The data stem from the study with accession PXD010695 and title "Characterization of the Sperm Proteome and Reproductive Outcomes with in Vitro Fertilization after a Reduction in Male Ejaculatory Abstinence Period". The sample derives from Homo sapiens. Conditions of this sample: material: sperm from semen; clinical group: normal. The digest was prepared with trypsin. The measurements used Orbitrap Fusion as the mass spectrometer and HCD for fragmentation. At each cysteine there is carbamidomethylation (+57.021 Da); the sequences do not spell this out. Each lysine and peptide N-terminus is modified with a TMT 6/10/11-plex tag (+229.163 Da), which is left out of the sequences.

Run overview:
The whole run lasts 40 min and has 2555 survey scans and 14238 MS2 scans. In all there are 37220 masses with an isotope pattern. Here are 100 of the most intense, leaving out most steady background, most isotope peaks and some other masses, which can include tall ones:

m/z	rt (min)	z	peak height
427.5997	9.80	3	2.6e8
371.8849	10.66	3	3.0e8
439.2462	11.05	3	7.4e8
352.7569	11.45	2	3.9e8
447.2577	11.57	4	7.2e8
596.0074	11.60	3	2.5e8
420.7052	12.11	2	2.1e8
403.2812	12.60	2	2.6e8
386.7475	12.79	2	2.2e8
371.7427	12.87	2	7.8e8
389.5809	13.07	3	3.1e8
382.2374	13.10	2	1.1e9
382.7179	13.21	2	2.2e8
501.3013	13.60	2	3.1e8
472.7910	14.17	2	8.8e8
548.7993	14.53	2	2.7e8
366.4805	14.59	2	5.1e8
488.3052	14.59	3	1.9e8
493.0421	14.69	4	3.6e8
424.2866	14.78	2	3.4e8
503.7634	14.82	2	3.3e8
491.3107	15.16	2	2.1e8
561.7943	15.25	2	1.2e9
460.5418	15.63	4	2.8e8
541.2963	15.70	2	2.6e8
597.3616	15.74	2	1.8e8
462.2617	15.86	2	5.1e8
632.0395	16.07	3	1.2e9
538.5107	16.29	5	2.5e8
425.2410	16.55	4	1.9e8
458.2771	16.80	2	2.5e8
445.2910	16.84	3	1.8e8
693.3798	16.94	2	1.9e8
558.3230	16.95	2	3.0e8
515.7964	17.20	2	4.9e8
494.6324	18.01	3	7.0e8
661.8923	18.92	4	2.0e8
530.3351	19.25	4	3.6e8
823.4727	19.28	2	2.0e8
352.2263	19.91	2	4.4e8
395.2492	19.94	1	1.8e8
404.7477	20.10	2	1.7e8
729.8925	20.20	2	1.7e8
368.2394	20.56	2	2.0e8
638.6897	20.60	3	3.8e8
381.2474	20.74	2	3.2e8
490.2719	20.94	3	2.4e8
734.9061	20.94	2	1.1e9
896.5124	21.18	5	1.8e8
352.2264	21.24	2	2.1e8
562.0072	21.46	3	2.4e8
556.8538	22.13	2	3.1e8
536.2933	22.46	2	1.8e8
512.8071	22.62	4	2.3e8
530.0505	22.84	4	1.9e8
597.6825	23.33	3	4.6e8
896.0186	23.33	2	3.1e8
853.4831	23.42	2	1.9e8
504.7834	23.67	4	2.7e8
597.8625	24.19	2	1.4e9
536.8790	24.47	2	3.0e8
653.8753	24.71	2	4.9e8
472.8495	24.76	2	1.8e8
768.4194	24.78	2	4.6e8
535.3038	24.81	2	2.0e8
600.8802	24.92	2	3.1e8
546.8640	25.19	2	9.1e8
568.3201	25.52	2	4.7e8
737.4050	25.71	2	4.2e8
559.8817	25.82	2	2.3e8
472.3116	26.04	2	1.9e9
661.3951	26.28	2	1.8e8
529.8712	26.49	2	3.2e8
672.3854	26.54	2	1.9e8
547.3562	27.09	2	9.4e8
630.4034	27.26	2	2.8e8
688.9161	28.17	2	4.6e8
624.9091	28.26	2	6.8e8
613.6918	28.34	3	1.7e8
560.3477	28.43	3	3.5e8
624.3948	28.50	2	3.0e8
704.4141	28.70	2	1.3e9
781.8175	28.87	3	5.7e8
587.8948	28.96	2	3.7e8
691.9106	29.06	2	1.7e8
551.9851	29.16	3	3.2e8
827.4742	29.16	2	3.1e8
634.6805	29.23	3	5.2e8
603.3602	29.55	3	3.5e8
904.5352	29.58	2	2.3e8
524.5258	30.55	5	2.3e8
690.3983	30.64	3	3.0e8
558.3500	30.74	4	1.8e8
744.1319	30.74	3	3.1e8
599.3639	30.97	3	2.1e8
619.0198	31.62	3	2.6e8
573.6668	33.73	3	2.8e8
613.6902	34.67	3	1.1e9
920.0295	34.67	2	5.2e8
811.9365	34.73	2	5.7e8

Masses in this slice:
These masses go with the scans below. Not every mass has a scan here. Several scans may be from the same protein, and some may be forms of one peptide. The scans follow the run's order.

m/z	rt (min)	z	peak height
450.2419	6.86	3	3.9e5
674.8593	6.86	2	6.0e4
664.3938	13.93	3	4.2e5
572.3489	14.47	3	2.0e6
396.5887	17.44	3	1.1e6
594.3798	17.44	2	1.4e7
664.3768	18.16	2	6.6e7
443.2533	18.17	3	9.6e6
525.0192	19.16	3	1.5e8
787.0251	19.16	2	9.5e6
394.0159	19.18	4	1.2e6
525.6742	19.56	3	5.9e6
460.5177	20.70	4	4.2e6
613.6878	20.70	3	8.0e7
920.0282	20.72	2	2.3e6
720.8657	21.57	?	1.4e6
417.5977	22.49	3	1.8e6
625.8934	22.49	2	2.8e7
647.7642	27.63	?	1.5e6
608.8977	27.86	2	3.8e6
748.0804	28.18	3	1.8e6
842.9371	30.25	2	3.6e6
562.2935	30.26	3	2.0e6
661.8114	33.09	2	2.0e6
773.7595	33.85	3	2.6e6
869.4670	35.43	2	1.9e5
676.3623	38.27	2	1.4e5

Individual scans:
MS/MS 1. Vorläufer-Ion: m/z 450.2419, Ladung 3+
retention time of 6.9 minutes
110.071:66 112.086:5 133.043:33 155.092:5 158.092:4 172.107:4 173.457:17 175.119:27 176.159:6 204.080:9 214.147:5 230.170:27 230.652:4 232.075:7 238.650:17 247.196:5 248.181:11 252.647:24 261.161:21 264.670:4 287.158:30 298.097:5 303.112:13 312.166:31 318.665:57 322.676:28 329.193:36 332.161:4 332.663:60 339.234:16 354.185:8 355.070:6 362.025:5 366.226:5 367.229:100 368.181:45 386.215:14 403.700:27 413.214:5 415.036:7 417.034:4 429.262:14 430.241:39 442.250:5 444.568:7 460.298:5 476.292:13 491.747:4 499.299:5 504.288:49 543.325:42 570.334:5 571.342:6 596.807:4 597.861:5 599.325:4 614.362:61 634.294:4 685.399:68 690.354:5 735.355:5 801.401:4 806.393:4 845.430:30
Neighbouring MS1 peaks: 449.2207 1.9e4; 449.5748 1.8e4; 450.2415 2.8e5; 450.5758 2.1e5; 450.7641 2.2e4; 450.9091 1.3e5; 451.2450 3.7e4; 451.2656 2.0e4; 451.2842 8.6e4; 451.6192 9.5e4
ID: HHCAAITPGR - confident, 99%
Ions assigned: 110.071: imm. H, 112.086: imm. R-NH3, 133.043: imm. C(cam), 158.092: y1-NH3+, 175.119: y1+, 204.080: internal-CA-CO, 230.170: tag ion, 232.075: internal-CA, 252.647: b2++, 298.097: internal-HC, 303.112: internal-CAA, 312.166: y3-NH3+, 329.193: y3+, 332.663: b3++, 339.234: a1+, 367.229: b1+, 368.181: b4++, 403.700: b5++, 413.214: y4-NH3+, 430.241: y4+, 444.568: parent-NH3+++, 476.292: a2+, 491.747: y9++, 504.288: b2+, 543.325: y5+, 614.362: y6+, 685.399: y7+, 735.355: b4+, 806.393: b5+, 845.430: y8+

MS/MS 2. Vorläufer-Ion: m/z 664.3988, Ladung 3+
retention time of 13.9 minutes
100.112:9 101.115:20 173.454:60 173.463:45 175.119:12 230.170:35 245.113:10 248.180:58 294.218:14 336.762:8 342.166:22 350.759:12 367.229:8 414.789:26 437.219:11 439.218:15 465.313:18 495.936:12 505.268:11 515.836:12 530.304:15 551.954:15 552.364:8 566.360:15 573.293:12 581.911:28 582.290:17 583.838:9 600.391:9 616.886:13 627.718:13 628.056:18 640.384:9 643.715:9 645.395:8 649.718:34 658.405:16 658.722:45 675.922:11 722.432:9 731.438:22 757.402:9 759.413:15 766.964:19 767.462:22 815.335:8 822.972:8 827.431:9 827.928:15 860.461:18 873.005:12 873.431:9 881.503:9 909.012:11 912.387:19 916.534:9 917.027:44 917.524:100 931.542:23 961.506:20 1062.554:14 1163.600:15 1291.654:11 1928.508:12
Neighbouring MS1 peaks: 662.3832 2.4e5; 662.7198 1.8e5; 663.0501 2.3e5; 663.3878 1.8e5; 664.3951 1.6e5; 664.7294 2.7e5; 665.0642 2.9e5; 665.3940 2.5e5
ID: KIQTTTTTQAVQGR - fairly confident, 90%
Ions assigned: 175.119: y1+, 230.170: tag ion, 294.218: b1++, 350.759: b2++, 414.789: b3++, 465.313: b4++, 515.836: b5++, 530.304: y5+, 566.360: b6++, 573.293: y11-H2O++, 616.886: b7++, 658.405: b8-H2O++, 658.722: parent-NH3+++, 722.432: b9-H2O++, 731.438: b9++, 759.413: y7+, 860.461: y8+, 961.506: y9+, 1062.554: y10+, 1163.600: y11+, 1291.654: y12+

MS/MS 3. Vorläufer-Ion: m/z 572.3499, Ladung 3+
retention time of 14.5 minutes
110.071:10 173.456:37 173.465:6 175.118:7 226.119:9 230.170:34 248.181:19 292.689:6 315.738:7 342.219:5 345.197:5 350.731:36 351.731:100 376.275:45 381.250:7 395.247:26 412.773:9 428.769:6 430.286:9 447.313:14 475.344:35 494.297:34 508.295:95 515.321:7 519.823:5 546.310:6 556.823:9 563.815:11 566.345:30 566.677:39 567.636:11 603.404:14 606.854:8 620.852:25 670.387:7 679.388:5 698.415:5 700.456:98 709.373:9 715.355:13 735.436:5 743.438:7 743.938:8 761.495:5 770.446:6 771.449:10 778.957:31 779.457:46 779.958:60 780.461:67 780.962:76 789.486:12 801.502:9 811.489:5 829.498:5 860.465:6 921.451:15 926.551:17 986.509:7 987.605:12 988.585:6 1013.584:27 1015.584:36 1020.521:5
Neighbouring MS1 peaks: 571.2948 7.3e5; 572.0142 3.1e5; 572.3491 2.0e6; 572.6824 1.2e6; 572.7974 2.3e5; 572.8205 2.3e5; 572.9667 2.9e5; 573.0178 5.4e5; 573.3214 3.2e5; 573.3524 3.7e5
ID: KDSPEPQVK - confident, 99%
Ions assigned: 226.119: internal-PQ, 230.170: tag ion, 342.219: y4-NH3++, 350.731: y4++, 351.731: b2++, 376.275: y1+, 395.247: b3++, 475.344: y2+, 508.295: b5++, 556.823: b6++, 566.345: parent-H2O+++, 566.677: parent-NH3+++, 603.404: y3+, 620.852: b7++, 670.387: b8++, 700.456: y4+, 761.495: a3+, 789.486: b3+, 811.489: y5-H2O+, 829.498: y5+, 926.551: y6+, 1013.584: y7+, 1015.584: b5+

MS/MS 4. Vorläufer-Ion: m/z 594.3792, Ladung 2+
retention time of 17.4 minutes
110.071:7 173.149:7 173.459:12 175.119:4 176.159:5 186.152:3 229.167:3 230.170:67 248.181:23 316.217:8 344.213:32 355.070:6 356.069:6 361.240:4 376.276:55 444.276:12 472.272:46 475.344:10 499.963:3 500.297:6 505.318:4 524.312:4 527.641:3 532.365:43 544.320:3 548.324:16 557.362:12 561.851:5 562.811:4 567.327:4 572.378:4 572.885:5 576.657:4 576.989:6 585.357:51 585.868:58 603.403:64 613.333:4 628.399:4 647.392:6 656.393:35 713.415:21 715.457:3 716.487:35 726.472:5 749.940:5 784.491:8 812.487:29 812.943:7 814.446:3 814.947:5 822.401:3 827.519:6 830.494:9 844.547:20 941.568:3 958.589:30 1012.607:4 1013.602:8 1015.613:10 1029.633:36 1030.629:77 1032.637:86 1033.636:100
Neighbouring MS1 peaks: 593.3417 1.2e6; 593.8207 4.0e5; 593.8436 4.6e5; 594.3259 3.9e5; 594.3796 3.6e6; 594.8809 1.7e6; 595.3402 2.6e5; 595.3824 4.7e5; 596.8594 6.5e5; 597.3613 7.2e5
ID: NQLAGVK - confident, 99%
Ions assigned: 230.170: tag ion, 316.217: a1+, 344.213: b1+, 376.276: y1+, 444.276: a2+, 472.272: b2+, 475.344: y2+, 532.365: y3+, 557.362: a3+, 585.357: b3+, 585.868: parent-NH3++, 603.403: y4+, 628.399: a4+, 656.393: b4+, 713.415: b5+, 716.487: y5+, 784.491: a6+, 812.487: b6+, 827.519: y6-NH3+, 844.547: y6+

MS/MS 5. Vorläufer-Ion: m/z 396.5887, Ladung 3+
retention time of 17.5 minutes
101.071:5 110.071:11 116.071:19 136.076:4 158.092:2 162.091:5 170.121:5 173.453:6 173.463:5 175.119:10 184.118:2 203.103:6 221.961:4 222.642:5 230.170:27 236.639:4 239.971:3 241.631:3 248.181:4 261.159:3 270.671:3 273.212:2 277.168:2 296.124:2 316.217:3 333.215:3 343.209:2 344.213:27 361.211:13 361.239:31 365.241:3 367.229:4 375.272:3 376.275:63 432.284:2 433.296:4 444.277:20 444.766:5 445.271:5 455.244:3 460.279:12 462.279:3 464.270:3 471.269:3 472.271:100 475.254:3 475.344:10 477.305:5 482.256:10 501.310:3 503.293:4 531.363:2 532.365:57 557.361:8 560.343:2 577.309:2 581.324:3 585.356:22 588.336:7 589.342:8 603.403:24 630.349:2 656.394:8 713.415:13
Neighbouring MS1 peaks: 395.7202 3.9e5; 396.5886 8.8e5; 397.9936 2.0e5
The same neutral mass as scan 4, at another charge and at about the same time. The peaks in common include scan 4's b2+, b3+, b4+, b5+, y1+, y2+, y3+ and y4+.
ID: NQLAGVK - confident, 99%
Ions assigned: 101.071: imm. Q, 230.170: tag ion, 316.217: a1+, 344.213: b1+, 376.275: y1+, 444.277: a2+, 455.244: b2-NH3+, 472.271: b2+, 475.344: y2+, 532.365: y3+, 557.361: a3+, 585.356: b3+, 603.403: y4+, 656.394: b4+, 713.415: b5+

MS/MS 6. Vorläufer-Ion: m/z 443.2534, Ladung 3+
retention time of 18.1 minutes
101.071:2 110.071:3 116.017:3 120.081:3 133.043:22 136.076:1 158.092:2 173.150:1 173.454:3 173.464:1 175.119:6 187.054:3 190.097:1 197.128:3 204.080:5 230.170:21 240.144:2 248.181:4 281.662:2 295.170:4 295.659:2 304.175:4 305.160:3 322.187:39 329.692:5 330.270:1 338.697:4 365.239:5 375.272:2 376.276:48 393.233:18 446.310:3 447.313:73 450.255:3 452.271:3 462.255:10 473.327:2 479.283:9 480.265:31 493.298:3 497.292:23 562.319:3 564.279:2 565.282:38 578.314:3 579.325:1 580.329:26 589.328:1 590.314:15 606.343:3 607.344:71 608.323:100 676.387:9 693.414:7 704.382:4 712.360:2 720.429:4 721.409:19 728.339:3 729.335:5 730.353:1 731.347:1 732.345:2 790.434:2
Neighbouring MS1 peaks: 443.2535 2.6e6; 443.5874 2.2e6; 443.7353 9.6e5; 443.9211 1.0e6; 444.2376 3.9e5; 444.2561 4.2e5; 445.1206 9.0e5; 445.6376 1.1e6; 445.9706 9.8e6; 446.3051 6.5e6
ID: YSQICAK - confident, 99%
Ions assigned: 101.071: imm. Q, 133.043: imm. C(cam), 136.076: imm. Y, 230.170: tag ion, 295.659: y3-NH3++, 304.175: y3++, 365.239: a1+, 376.276: y1+, 393.233: b1+, 447.313: y2+, 452.271: a2+, 462.255: b2-H2O+, 480.265: b2+, 580.329: a3+, 590.314: b3-H2O+, 607.344: y3+, 608.323: b3+, 693.414: a4+, 704.382: b4-NH3+, 720.429: y4+, 721.409: b4+

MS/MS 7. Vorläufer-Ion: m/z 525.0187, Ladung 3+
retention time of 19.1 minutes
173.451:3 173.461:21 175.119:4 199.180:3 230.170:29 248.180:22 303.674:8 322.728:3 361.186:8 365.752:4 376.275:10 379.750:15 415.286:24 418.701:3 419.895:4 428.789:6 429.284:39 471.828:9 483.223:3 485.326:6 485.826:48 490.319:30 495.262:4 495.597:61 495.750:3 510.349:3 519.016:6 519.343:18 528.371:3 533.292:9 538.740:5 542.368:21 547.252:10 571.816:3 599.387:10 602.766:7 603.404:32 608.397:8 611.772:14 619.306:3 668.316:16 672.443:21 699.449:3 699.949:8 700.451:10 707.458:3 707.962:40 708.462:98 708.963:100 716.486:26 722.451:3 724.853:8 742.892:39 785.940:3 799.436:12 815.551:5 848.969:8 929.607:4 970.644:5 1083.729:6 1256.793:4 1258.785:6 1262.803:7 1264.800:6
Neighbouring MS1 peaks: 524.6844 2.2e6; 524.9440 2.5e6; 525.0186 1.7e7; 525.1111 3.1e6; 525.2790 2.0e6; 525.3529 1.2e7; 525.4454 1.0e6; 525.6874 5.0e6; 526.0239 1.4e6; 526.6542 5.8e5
ID: GKNVLINK - confident, 99%
Ions assigned: 230.170: tag ion, 322.728: b2++, 376.275: y1+, 379.750: b3++, 429.284: b4++, 485.826: b5++, 490.319: y2+, 519.016: parent-H2O+++, 519.343: parent-NH3+++, 542.368: b6++, 599.387: b7++, 603.404: y3+, 716.486: y4+, 815.551: y5+, 970.644: b5+, 1083.729: b6+

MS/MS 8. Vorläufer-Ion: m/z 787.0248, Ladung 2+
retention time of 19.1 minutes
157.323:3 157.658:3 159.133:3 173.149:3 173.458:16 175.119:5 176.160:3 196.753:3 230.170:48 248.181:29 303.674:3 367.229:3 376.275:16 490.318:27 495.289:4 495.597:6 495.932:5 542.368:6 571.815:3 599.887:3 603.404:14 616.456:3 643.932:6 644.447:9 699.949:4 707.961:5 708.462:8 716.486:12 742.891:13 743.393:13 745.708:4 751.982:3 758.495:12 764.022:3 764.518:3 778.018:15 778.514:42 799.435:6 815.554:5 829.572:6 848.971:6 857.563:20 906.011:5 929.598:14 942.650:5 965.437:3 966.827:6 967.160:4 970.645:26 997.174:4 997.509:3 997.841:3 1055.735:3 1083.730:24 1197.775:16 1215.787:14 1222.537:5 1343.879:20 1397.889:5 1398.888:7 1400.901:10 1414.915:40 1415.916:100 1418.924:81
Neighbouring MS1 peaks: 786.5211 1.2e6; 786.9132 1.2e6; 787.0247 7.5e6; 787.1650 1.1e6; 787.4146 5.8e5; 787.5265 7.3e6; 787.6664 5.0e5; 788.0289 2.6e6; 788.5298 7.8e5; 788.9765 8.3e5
Same neutral mass as scan 7, at another charge and at about the same time. Recurring here: scan 7's b5+, b6+, b6++, y1+, y2+, y3+, y4+ and y5+.
ID: GKNVLINK - confident, 99%
Ions assigned: 230.170: tag ion, 376.275: y1+, 490.318: y2+, 542.368: b6++, 603.404: y3+, 616.456: a2+, 643.932: y7++, 644.447: b2+, 716.486: y4+, 758.495: b3+, 778.018: parent-H2O++, 778.514: parent-NH3++, 815.554: y5+, 829.572: a4+, 857.563: b4+, 929.598: y6+, 942.650: a5+, 970.645: b5+, 1055.735: a6+, 1083.730: b6+, 1197.775: b7+

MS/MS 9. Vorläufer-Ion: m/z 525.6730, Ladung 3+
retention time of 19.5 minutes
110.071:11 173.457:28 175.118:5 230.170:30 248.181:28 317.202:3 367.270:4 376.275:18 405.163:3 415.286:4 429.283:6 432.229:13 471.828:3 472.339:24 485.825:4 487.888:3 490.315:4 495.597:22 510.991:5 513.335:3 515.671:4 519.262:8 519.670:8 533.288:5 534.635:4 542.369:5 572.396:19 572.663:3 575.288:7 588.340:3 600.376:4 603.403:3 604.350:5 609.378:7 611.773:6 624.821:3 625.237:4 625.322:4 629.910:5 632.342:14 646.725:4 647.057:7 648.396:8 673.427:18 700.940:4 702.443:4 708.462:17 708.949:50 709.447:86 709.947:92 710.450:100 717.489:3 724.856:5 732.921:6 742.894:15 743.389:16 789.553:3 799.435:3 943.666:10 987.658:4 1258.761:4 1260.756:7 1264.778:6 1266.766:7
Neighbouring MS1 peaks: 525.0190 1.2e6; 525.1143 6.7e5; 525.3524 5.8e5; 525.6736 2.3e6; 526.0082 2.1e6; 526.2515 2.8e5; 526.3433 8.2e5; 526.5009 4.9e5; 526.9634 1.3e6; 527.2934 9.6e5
ID: SN[Deamidated]SLPIKK - confident, 99%
Ions assigned: 230.170: tag ion, 317.202: b1+, 367.270: y2++, 376.275: y1+, 432.229: b2+, 472.339: y4++, 519.262: b3+, 519.670: parent-H2O+++, 572.396: y6++, 600.376: b7++, 604.350: a4+, 629.910: y7++, 632.342: b4+, 943.666: y4+

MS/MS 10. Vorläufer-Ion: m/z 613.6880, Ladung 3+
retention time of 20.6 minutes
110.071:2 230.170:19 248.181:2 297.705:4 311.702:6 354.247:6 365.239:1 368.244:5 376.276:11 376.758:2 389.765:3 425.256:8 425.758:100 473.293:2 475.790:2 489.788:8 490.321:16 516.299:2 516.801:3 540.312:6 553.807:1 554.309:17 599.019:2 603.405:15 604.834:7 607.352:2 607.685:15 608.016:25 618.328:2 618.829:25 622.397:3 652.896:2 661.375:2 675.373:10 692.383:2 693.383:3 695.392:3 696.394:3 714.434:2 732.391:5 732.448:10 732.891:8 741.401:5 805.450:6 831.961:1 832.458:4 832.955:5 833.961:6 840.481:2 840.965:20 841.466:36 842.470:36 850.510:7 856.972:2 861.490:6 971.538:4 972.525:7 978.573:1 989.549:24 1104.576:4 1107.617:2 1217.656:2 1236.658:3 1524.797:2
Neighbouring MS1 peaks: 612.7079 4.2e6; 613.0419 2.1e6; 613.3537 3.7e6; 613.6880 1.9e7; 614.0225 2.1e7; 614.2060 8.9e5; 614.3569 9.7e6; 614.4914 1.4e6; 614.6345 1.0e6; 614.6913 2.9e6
ID: QLESRIEELNK + a sodium ion in place of a proton (+21.982 Da) (site open) - fairly confident, 90%
Ions assigned: 230.170: tag ion, 376.276: y1+, 473.293: y2-NH3+, 489.788: b6++, 490.321: y2+, 554.309: b7++, 603.405: y3+, 607.685: parent-H2O+++, 608.016: parent-NH3+++, 618.829: b8++, 675.373: b9++, 714.434: y4-H2O+, 732.391: b10++, 732.448: y4+, 732.891: y10-NH3++, 741.401: y10++, 861.490: y5+, 978.573: b6+, 1107.617: b7+, 1236.658: b8+

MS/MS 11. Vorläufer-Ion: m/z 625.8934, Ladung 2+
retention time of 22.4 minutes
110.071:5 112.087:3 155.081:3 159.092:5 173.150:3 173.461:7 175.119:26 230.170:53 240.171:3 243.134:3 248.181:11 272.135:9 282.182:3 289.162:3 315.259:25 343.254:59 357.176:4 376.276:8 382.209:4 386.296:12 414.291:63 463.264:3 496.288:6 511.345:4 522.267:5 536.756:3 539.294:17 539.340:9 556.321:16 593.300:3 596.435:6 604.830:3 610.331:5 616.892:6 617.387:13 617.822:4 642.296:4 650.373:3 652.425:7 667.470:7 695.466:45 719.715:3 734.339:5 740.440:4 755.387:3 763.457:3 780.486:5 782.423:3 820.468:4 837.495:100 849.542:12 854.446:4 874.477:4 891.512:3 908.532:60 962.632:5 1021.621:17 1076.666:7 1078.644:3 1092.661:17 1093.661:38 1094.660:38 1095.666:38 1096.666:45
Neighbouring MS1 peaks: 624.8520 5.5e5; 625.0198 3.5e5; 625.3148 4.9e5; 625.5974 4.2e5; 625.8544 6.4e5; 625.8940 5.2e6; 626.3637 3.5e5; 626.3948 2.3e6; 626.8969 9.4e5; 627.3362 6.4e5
ID: LAPIAPGINR - confident, 99%
Ions assigned: 112.087: imm. R-NH3, 155.081: internal-PG, 175.119: y1+, 230.170: tag ion, 272.135: y2-NH3+, 282.182: internal-API, 289.162: y2+, 315.259: a1+, 343.254: b1+, 382.209: internal-PGIN, 386.296: a2+, 414.291: b2+, 511.345: b3+, 539.294: y5-NH3+, 556.321: y5+, 610.331: y6-NH3+, 616.892: parent-H2O++, 667.470: a5+, 695.466: b5+, 740.440: y7+, 820.468: y8-NH3+, 837.495: y8+, 849.542: b7+, 891.512: y9-NH3+, 908.532: y9+, 962.632: b8+, 1076.666: b9+

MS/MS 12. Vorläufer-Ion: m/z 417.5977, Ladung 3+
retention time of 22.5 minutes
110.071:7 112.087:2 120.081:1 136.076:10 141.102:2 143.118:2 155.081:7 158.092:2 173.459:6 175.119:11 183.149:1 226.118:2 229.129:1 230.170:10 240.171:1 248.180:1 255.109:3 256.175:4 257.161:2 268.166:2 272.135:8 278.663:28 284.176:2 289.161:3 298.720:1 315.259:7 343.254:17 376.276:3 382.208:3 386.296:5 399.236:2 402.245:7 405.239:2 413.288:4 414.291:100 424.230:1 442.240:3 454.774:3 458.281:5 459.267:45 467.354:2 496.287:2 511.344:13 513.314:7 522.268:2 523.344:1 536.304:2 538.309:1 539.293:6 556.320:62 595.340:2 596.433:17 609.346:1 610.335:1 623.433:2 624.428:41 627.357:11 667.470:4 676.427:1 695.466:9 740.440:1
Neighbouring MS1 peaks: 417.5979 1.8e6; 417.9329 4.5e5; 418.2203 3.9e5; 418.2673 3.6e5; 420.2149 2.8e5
Same neutral mass as scan 11, in a different charge state and at about the same time. Shared peaks include that scan's b1+, b2+, b3+, b5+, y1+, y2+, y5+ and y7+.
ID: LAPIAPGINR - confident, 99%
Ions assigned: 112.087: imm. R-NH3, 155.081: internal-PG, 158.092: y1-NH3+, 175.119: y1+, 226.118: internal-APG, 230.170: tag ion, 268.166: internal-PGI, 272.135: y2-NH3+, 278.663: y5++, 289.161: y2+, 315.259: a1+, 343.254: b1+, 382.208: internal-PGIN, 386.296: a2+, 402.245: y3+, 414.291: b2+, 442.240: y4-NH3+, 454.774: y9++, 459.267: y4+, 511.344: b3+, 539.293: y5-NH3+, 556.320: y5+, 596.433: a4+, 610.335: y6-NH3+, 624.428: b4+, 627.357: y6+, 667.470: a5+, 695.466: b5+, 740.440: y7+

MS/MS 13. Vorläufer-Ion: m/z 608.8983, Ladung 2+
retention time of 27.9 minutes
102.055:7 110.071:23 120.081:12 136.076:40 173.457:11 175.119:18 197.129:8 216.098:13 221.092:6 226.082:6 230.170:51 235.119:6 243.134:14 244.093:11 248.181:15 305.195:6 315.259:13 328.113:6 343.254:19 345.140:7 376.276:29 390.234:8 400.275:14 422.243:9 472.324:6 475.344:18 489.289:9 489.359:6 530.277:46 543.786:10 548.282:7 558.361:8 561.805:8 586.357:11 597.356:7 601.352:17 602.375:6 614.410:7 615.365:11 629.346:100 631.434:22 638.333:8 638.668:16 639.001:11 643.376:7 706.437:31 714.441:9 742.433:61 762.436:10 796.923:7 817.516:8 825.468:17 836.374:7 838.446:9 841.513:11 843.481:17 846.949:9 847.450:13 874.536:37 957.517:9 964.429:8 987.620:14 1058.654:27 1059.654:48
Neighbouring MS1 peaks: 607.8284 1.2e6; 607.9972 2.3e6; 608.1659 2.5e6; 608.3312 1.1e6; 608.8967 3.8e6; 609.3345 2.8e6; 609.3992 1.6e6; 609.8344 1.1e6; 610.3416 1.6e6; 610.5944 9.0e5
ID: LGWGVVK - confident, 99%
Ions assigned: 230.170: tag ion, 315.259: a1+, 343.254: b1+, 376.276: y1+, 400.275: b2+, 475.344: y2+, 558.361: a3+, 586.357: b3+, 614.410: y4-NH3+, 631.434: y4+, 643.376: b4+, 817.516: y5+, 841.513: b6+, 874.536: y6+
Probably mixed in: GLQSFVQCQPFER, 3+, precursor 608.98. Ions: 175.119: y1+, 548.282: y4+, 615.365: b4+, 762.436: b5+, 836.374: y6+, 964.429: y7+

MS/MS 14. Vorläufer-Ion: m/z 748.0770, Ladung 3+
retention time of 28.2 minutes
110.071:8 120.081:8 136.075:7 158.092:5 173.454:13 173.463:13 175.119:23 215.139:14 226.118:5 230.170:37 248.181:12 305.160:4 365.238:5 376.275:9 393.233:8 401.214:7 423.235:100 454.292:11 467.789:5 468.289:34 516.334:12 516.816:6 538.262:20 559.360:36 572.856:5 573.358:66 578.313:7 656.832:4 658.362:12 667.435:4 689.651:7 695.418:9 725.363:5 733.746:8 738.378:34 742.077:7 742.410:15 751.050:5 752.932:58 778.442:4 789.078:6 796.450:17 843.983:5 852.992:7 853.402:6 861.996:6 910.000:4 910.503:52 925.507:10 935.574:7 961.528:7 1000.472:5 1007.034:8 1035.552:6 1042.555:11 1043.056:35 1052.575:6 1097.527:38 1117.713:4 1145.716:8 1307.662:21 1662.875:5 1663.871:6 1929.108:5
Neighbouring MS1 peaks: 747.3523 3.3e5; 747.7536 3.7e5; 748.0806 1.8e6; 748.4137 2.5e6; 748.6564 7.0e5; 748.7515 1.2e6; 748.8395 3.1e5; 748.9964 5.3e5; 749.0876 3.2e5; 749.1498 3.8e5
ID: YGQKPLPFDSLN[Deamidated]TFR - fairly confident, 90%
Ions assigned: 120.081: imm. F, 136.075: imm. Y, 158.092: y1-NH3+, 175.119: y1+, 230.170: tag ion, 305.160: y2-NH3+, 365.238: a1+, 393.233: b1+, 423.235: y3+, 468.289: b4++, 516.816: b5++, 538.262: y4+, 573.358: b6++, 578.313: b3+, 695.418: b8++, 738.378: y6+, 742.077: parent-H2O+++, 742.410: parent-NH3+++, 752.932: b9++, 796.450: b10++, 843.983: b11-H2O++, 852.992: b11++, 853.402: y7+, 910.503: b12++, 925.507: y14++, 935.574: b4+, 1000.472: y8+, 1097.527: y9+, 1117.713: a6+, 1145.716: b6+, 1307.662: y11+

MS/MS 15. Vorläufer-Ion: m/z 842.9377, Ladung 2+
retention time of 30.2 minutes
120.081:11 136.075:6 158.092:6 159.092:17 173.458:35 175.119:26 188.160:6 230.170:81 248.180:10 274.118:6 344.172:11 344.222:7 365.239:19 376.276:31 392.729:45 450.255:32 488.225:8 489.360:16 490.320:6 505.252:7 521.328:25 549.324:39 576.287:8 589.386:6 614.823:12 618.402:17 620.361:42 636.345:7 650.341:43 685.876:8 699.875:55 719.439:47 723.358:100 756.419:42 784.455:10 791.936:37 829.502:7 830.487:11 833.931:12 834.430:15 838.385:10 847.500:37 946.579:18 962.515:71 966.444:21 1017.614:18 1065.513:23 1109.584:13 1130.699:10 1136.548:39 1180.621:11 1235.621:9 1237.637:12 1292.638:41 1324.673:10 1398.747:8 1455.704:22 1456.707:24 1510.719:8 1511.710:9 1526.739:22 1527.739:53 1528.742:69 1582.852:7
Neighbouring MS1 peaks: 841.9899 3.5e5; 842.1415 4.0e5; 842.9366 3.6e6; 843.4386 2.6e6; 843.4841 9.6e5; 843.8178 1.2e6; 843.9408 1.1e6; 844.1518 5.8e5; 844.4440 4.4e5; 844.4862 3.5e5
ID: YGVAVQDFAGSWR - confident, 99%
Ions assigned: 120.081: imm. F, 136.075: imm. Y, 158.092: y1-NH3+, 159.092: imm. W, 175.119: y1+, 230.170: tag ion, 274.118: internal-SW, 344.172: y2-NH3+, 365.239: a1+, 450.255: b2+, 488.225: y4-NH3+, 505.252: y4+, 521.328: a3+, 549.324: b3+, 576.287: y5+, 620.361: b4+, 723.358: y6+, 833.931: parent-H2O++, 834.430: parent-NH3++, 838.385: y7+, 962.515: b7+, 966.444: y8+, 1065.513: y9+, 1109.584: b8+, 1136.548: y10+, 1180.621: b9+, 1235.621: y11+, 1237.637: b10+, 1292.638: y12+, 1324.673: b11+

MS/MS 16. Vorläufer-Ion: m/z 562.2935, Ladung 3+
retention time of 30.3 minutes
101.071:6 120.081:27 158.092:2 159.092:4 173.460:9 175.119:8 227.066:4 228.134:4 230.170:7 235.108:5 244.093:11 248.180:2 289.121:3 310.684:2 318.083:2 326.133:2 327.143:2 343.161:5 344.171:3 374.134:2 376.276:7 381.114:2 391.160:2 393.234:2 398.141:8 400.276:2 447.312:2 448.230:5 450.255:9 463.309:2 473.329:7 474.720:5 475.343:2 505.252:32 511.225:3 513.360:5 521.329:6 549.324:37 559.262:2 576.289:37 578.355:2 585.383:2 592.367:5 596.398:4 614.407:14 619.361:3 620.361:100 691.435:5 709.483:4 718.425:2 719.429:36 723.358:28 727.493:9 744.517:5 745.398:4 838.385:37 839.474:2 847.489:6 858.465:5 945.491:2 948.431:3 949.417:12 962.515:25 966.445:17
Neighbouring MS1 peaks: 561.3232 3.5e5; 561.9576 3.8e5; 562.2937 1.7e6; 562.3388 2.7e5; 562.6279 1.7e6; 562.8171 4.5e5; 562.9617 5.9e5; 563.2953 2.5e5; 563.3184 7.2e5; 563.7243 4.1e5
Same neutral mass as scan 15, in a different charge state and at about the same time. Shared peaks include scan 15's b4+, b7+, y1+, y4+, y5+, y6+, y7+ and y8+.
ID: YGVAVQDFAGSWR - confident, 99%
Ions assigned: 101.071: imm. Q, 120.081: imm. F, 158.092: y1-NH3+, 159.092: imm. W, 175.119: y1+, 228.134: internal-VQ, 230.170: tag ion, 244.093: internal-QD, 343.161: internal-VQD, 344.171: y2-NH3+, 391.160: internal-QDF, 393.234: b1+, 448.230: y3+, 450.255: b2+, 474.720: y8-H2O++, 505.252: y4+, 521.329: a3+, 549.324: b3+, 559.262: y5-NH3+, 576.289: y5+, 592.367: a4+, 620.361: b4+, 691.435: a5+, 719.429: b5+, 723.358: y6+, 838.385: y7+, 847.489: b6+, 945.491: b7-NH3+, 948.431: y8-H2O+, 949.417: y8-NH3+, 962.515: b7+, 966.445: y8+

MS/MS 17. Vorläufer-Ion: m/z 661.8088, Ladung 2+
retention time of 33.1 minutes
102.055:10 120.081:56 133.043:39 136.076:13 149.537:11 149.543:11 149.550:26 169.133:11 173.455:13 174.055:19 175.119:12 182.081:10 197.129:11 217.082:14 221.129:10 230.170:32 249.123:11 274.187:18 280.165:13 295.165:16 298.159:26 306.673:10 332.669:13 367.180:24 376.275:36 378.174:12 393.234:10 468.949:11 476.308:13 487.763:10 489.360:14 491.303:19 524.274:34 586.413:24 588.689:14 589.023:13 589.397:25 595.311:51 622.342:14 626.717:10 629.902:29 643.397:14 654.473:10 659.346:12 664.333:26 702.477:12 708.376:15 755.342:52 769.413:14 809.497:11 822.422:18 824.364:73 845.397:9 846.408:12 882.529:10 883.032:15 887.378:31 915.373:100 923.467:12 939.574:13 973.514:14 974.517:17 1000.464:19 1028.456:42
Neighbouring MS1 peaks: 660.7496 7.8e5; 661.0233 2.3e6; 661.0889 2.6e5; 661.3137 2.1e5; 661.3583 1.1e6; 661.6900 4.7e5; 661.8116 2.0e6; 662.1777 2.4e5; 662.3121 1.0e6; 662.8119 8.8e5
ID: YMACCLLY - confident, 99%
Ions assigned: 133.043: imm. C(cam), 136.076: imm. Y, 182.081: y1+, 230.170: tag ion, 295.165: y2+, 393.234: b1+, 524.274: b2+, 595.311: b3+, 755.342: b4+, 887.378: a5+, 915.373: b5+, 1000.464: a6+, 1028.456: b6+

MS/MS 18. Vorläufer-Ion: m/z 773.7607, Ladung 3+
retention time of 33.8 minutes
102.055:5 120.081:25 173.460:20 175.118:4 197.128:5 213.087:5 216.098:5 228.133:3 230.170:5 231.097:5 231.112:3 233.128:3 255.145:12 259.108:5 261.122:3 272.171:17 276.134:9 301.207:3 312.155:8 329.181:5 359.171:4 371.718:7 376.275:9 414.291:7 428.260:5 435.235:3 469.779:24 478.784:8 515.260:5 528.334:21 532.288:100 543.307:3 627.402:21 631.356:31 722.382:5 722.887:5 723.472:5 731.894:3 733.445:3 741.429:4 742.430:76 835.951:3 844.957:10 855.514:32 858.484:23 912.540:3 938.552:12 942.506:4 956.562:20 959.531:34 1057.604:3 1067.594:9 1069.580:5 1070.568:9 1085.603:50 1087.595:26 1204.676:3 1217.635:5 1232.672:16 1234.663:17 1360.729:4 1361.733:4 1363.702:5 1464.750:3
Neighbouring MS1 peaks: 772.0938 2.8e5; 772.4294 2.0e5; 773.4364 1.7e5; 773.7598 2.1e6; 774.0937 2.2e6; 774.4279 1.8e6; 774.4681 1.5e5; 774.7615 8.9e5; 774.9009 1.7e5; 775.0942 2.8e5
ID: ALNVDLTEFQTNLVPYPR - confident, 99%
Ions assigned: 102.055: imm. E, 120.081: imm. F, 175.118: y1+, 197.128: internal-VP, 213.087: internal-TE-H2O, 216.098: internal-TN, 228.133: internal-LN, 230.170: tag ion, 231.097: internal-TE, 233.128: internal-PY-CO, 255.145: y2-NH3+, 261.122: internal-PY, 272.171: y2+, 276.134: internal-FQ, 301.207: b1+, 329.181: internal-TNL, 414.291: b2+, 435.235: y3+, 515.260: y4-NH3+, 528.334: b3+, 532.288: y4+, 627.402: b4+, 631.356: y5+, 742.430: b5+, 855.514: b6+, 858.484: y7+, 938.552: b7-H2O+, 942.506: y8-NH3+, 956.562: b7+, 959.531: y8+, 1057.604: a8+, 1067.594: b8-H2O+, 1069.580: y9-H2O+, 1070.568: y9-NH3+, 1085.603: b8+, 1087.595: y9+, 1204.676: a9+, 1217.635: y10-NH3+, 1232.672: b9+, 1234.663: y10+, 1360.729: b10+, 1361.733: b10+ isotope, 1363.702: y11+, 1464.750: y12+

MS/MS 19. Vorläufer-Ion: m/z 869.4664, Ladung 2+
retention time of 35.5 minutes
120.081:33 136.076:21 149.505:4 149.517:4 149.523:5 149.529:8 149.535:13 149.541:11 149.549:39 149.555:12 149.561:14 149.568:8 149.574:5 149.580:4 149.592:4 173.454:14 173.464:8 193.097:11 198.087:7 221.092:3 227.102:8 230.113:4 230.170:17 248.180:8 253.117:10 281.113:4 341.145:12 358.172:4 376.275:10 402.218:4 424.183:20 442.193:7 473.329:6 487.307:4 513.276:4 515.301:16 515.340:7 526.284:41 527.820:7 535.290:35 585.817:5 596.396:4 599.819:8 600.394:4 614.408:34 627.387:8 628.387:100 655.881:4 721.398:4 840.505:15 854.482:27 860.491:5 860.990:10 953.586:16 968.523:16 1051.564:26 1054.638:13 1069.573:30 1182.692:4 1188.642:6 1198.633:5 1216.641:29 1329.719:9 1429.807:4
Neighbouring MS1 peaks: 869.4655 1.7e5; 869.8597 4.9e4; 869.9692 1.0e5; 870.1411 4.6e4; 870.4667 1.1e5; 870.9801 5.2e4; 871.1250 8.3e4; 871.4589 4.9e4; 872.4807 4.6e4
ID: DGLLPENTFIVGYA - confident, 99%
Ions assigned: 120.081: imm. F, 136.076: imm. Y, 230.170: tag ion, 253.117: y2+, 341.145: internal-PEN, 402.218: b2+, 442.193: internal-PENT, 487.307: a3+, 515.301: b3+, 600.394: a4+, 628.387: b4+, 854.482: b6+, 968.523: b7+, 1051.564: b8-H2O+, 1069.573: b8+, 1188.642: a9+, 1198.633: b9-H2O+, 1216.641: b9+, 1329.719: b10+

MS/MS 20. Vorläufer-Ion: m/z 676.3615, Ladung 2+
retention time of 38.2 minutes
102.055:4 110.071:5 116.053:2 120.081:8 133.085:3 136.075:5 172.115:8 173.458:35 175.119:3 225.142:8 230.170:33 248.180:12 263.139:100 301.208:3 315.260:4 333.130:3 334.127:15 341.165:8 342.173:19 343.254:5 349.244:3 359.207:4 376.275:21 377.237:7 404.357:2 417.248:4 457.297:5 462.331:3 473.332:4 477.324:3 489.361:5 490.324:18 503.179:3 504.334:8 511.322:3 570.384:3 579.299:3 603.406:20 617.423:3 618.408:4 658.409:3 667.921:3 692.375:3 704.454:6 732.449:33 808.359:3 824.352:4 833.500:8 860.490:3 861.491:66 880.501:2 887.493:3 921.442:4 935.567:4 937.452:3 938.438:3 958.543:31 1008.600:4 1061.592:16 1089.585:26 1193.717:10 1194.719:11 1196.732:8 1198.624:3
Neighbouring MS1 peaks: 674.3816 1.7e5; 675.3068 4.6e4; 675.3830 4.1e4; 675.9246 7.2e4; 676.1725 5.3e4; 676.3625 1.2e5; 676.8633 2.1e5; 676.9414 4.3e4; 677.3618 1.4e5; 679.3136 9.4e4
ID: FLLEEPMPF - confident, 99%
Ions assigned: 102.055: imm. E, 120.081: imm. F, 230.170: tag ion, 263.139: y2+, 349.244: a1+, 377.237: b1+, 462.331: a2+, 490.324: b2+, 603.406: b3+, 704.454: a4+, 732.449: b4+, 833.500: a5+, 861.491: b5+, 958.543: b6+, 1061.592: a7+, 1089.585: b7+

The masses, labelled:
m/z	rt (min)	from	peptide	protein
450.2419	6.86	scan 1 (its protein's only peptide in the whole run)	HHCAAITPGR	GLG1 (rests on one peptide)
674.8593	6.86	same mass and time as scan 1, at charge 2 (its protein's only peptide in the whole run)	HHCAAITPGR	GLG1 (rests on one peptide)
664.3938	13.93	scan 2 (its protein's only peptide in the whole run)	KIQTTTTTQAVQGR	NBEA (rests on one peptide)
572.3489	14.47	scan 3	KDSPEPQVK	CLMN
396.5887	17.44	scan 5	NQLAGVK	SPMIP8
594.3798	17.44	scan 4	NQLAGVK	SPMIP8
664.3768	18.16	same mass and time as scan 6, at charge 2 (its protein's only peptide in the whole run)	YSQICAK	ATP5F1EP2 (or a close relative) (rests on one peptide)
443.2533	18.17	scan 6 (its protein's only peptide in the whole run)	YSQICAK	ATP5F1EP2 (or a close relative) (rests on one peptide)
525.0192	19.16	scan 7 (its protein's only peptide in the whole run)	GKNVLINK	CALR (rests on one peptide)
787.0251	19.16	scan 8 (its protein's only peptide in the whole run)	GKNVLINK	CALR (rests on one peptide)
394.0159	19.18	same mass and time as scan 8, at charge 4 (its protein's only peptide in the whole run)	GKNVLINK	CALR (rests on one peptide)
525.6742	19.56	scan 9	SN[Deamidated]SLPIKK	CLMN
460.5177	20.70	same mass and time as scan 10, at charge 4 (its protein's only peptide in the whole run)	QLESRIEELNK + a sodium ion in place of a proton (+21.982 Da) (site open)	CCDC186 (rests on one peptide)
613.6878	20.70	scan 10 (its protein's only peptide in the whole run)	QLESRIEELNK with a sodium ion in place of a proton (+21.982 Da); the site is not settled	CCDC186 (rests on one peptide)
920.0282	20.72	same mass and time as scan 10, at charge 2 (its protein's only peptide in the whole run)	QLESRIEELNK with a sodium ion in place of a proton (+21.982 Da) (unlocalised)	CCDC186 (rests on one peptide)
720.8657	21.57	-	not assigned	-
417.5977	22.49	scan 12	LAPIAPGINR	SPMIP8
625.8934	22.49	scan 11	LAPIAPGINR	SPMIP8
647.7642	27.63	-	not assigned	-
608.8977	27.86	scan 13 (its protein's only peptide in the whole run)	LGWGVVK	CLEC16A (rests on one peptide)
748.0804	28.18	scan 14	YGQKPLPFDSLN[Deamidated]TFR	SPMIP8
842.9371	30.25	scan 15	YGVAVQDFAGSWR	CLMN
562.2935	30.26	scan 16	YGVAVQDFAGSWR	CLMN
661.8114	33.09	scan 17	YMACCLLY	TUBA1A (or a close relative)
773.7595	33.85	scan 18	ALNVDLTEFQTNLVPYPR	TUBA1A (or a close relative)
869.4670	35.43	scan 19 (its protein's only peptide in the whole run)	DGLLPENTFIVGYA	G6PD (rests on one peptide)
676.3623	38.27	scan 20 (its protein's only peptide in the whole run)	FLLEEPMPF	LY6K (rests on one peptide)

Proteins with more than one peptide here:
- Scans 3, 9, 15 and 16: 3 peptides of Calmin (CLMN, Q96JQ2). These scans cover residues 204-216, 417-424 and 617-625 of its 1002 residues.
- Scans 4, 5, 11, 12 and 14: 3 peptides of Sperm microtubule inner protein 8 (SPMIP8, Q6URK8). These scans cover residues 32-38, 113-122 and 186-200 of its 216 residues.
- Scans 17 and 18: 2 peptides of Tubulin alpha-1A chain (TUBA1A, Q71U36). These scans cover residues 247-264 and 312-319 of its 451 residues. Each could also come from a close relative.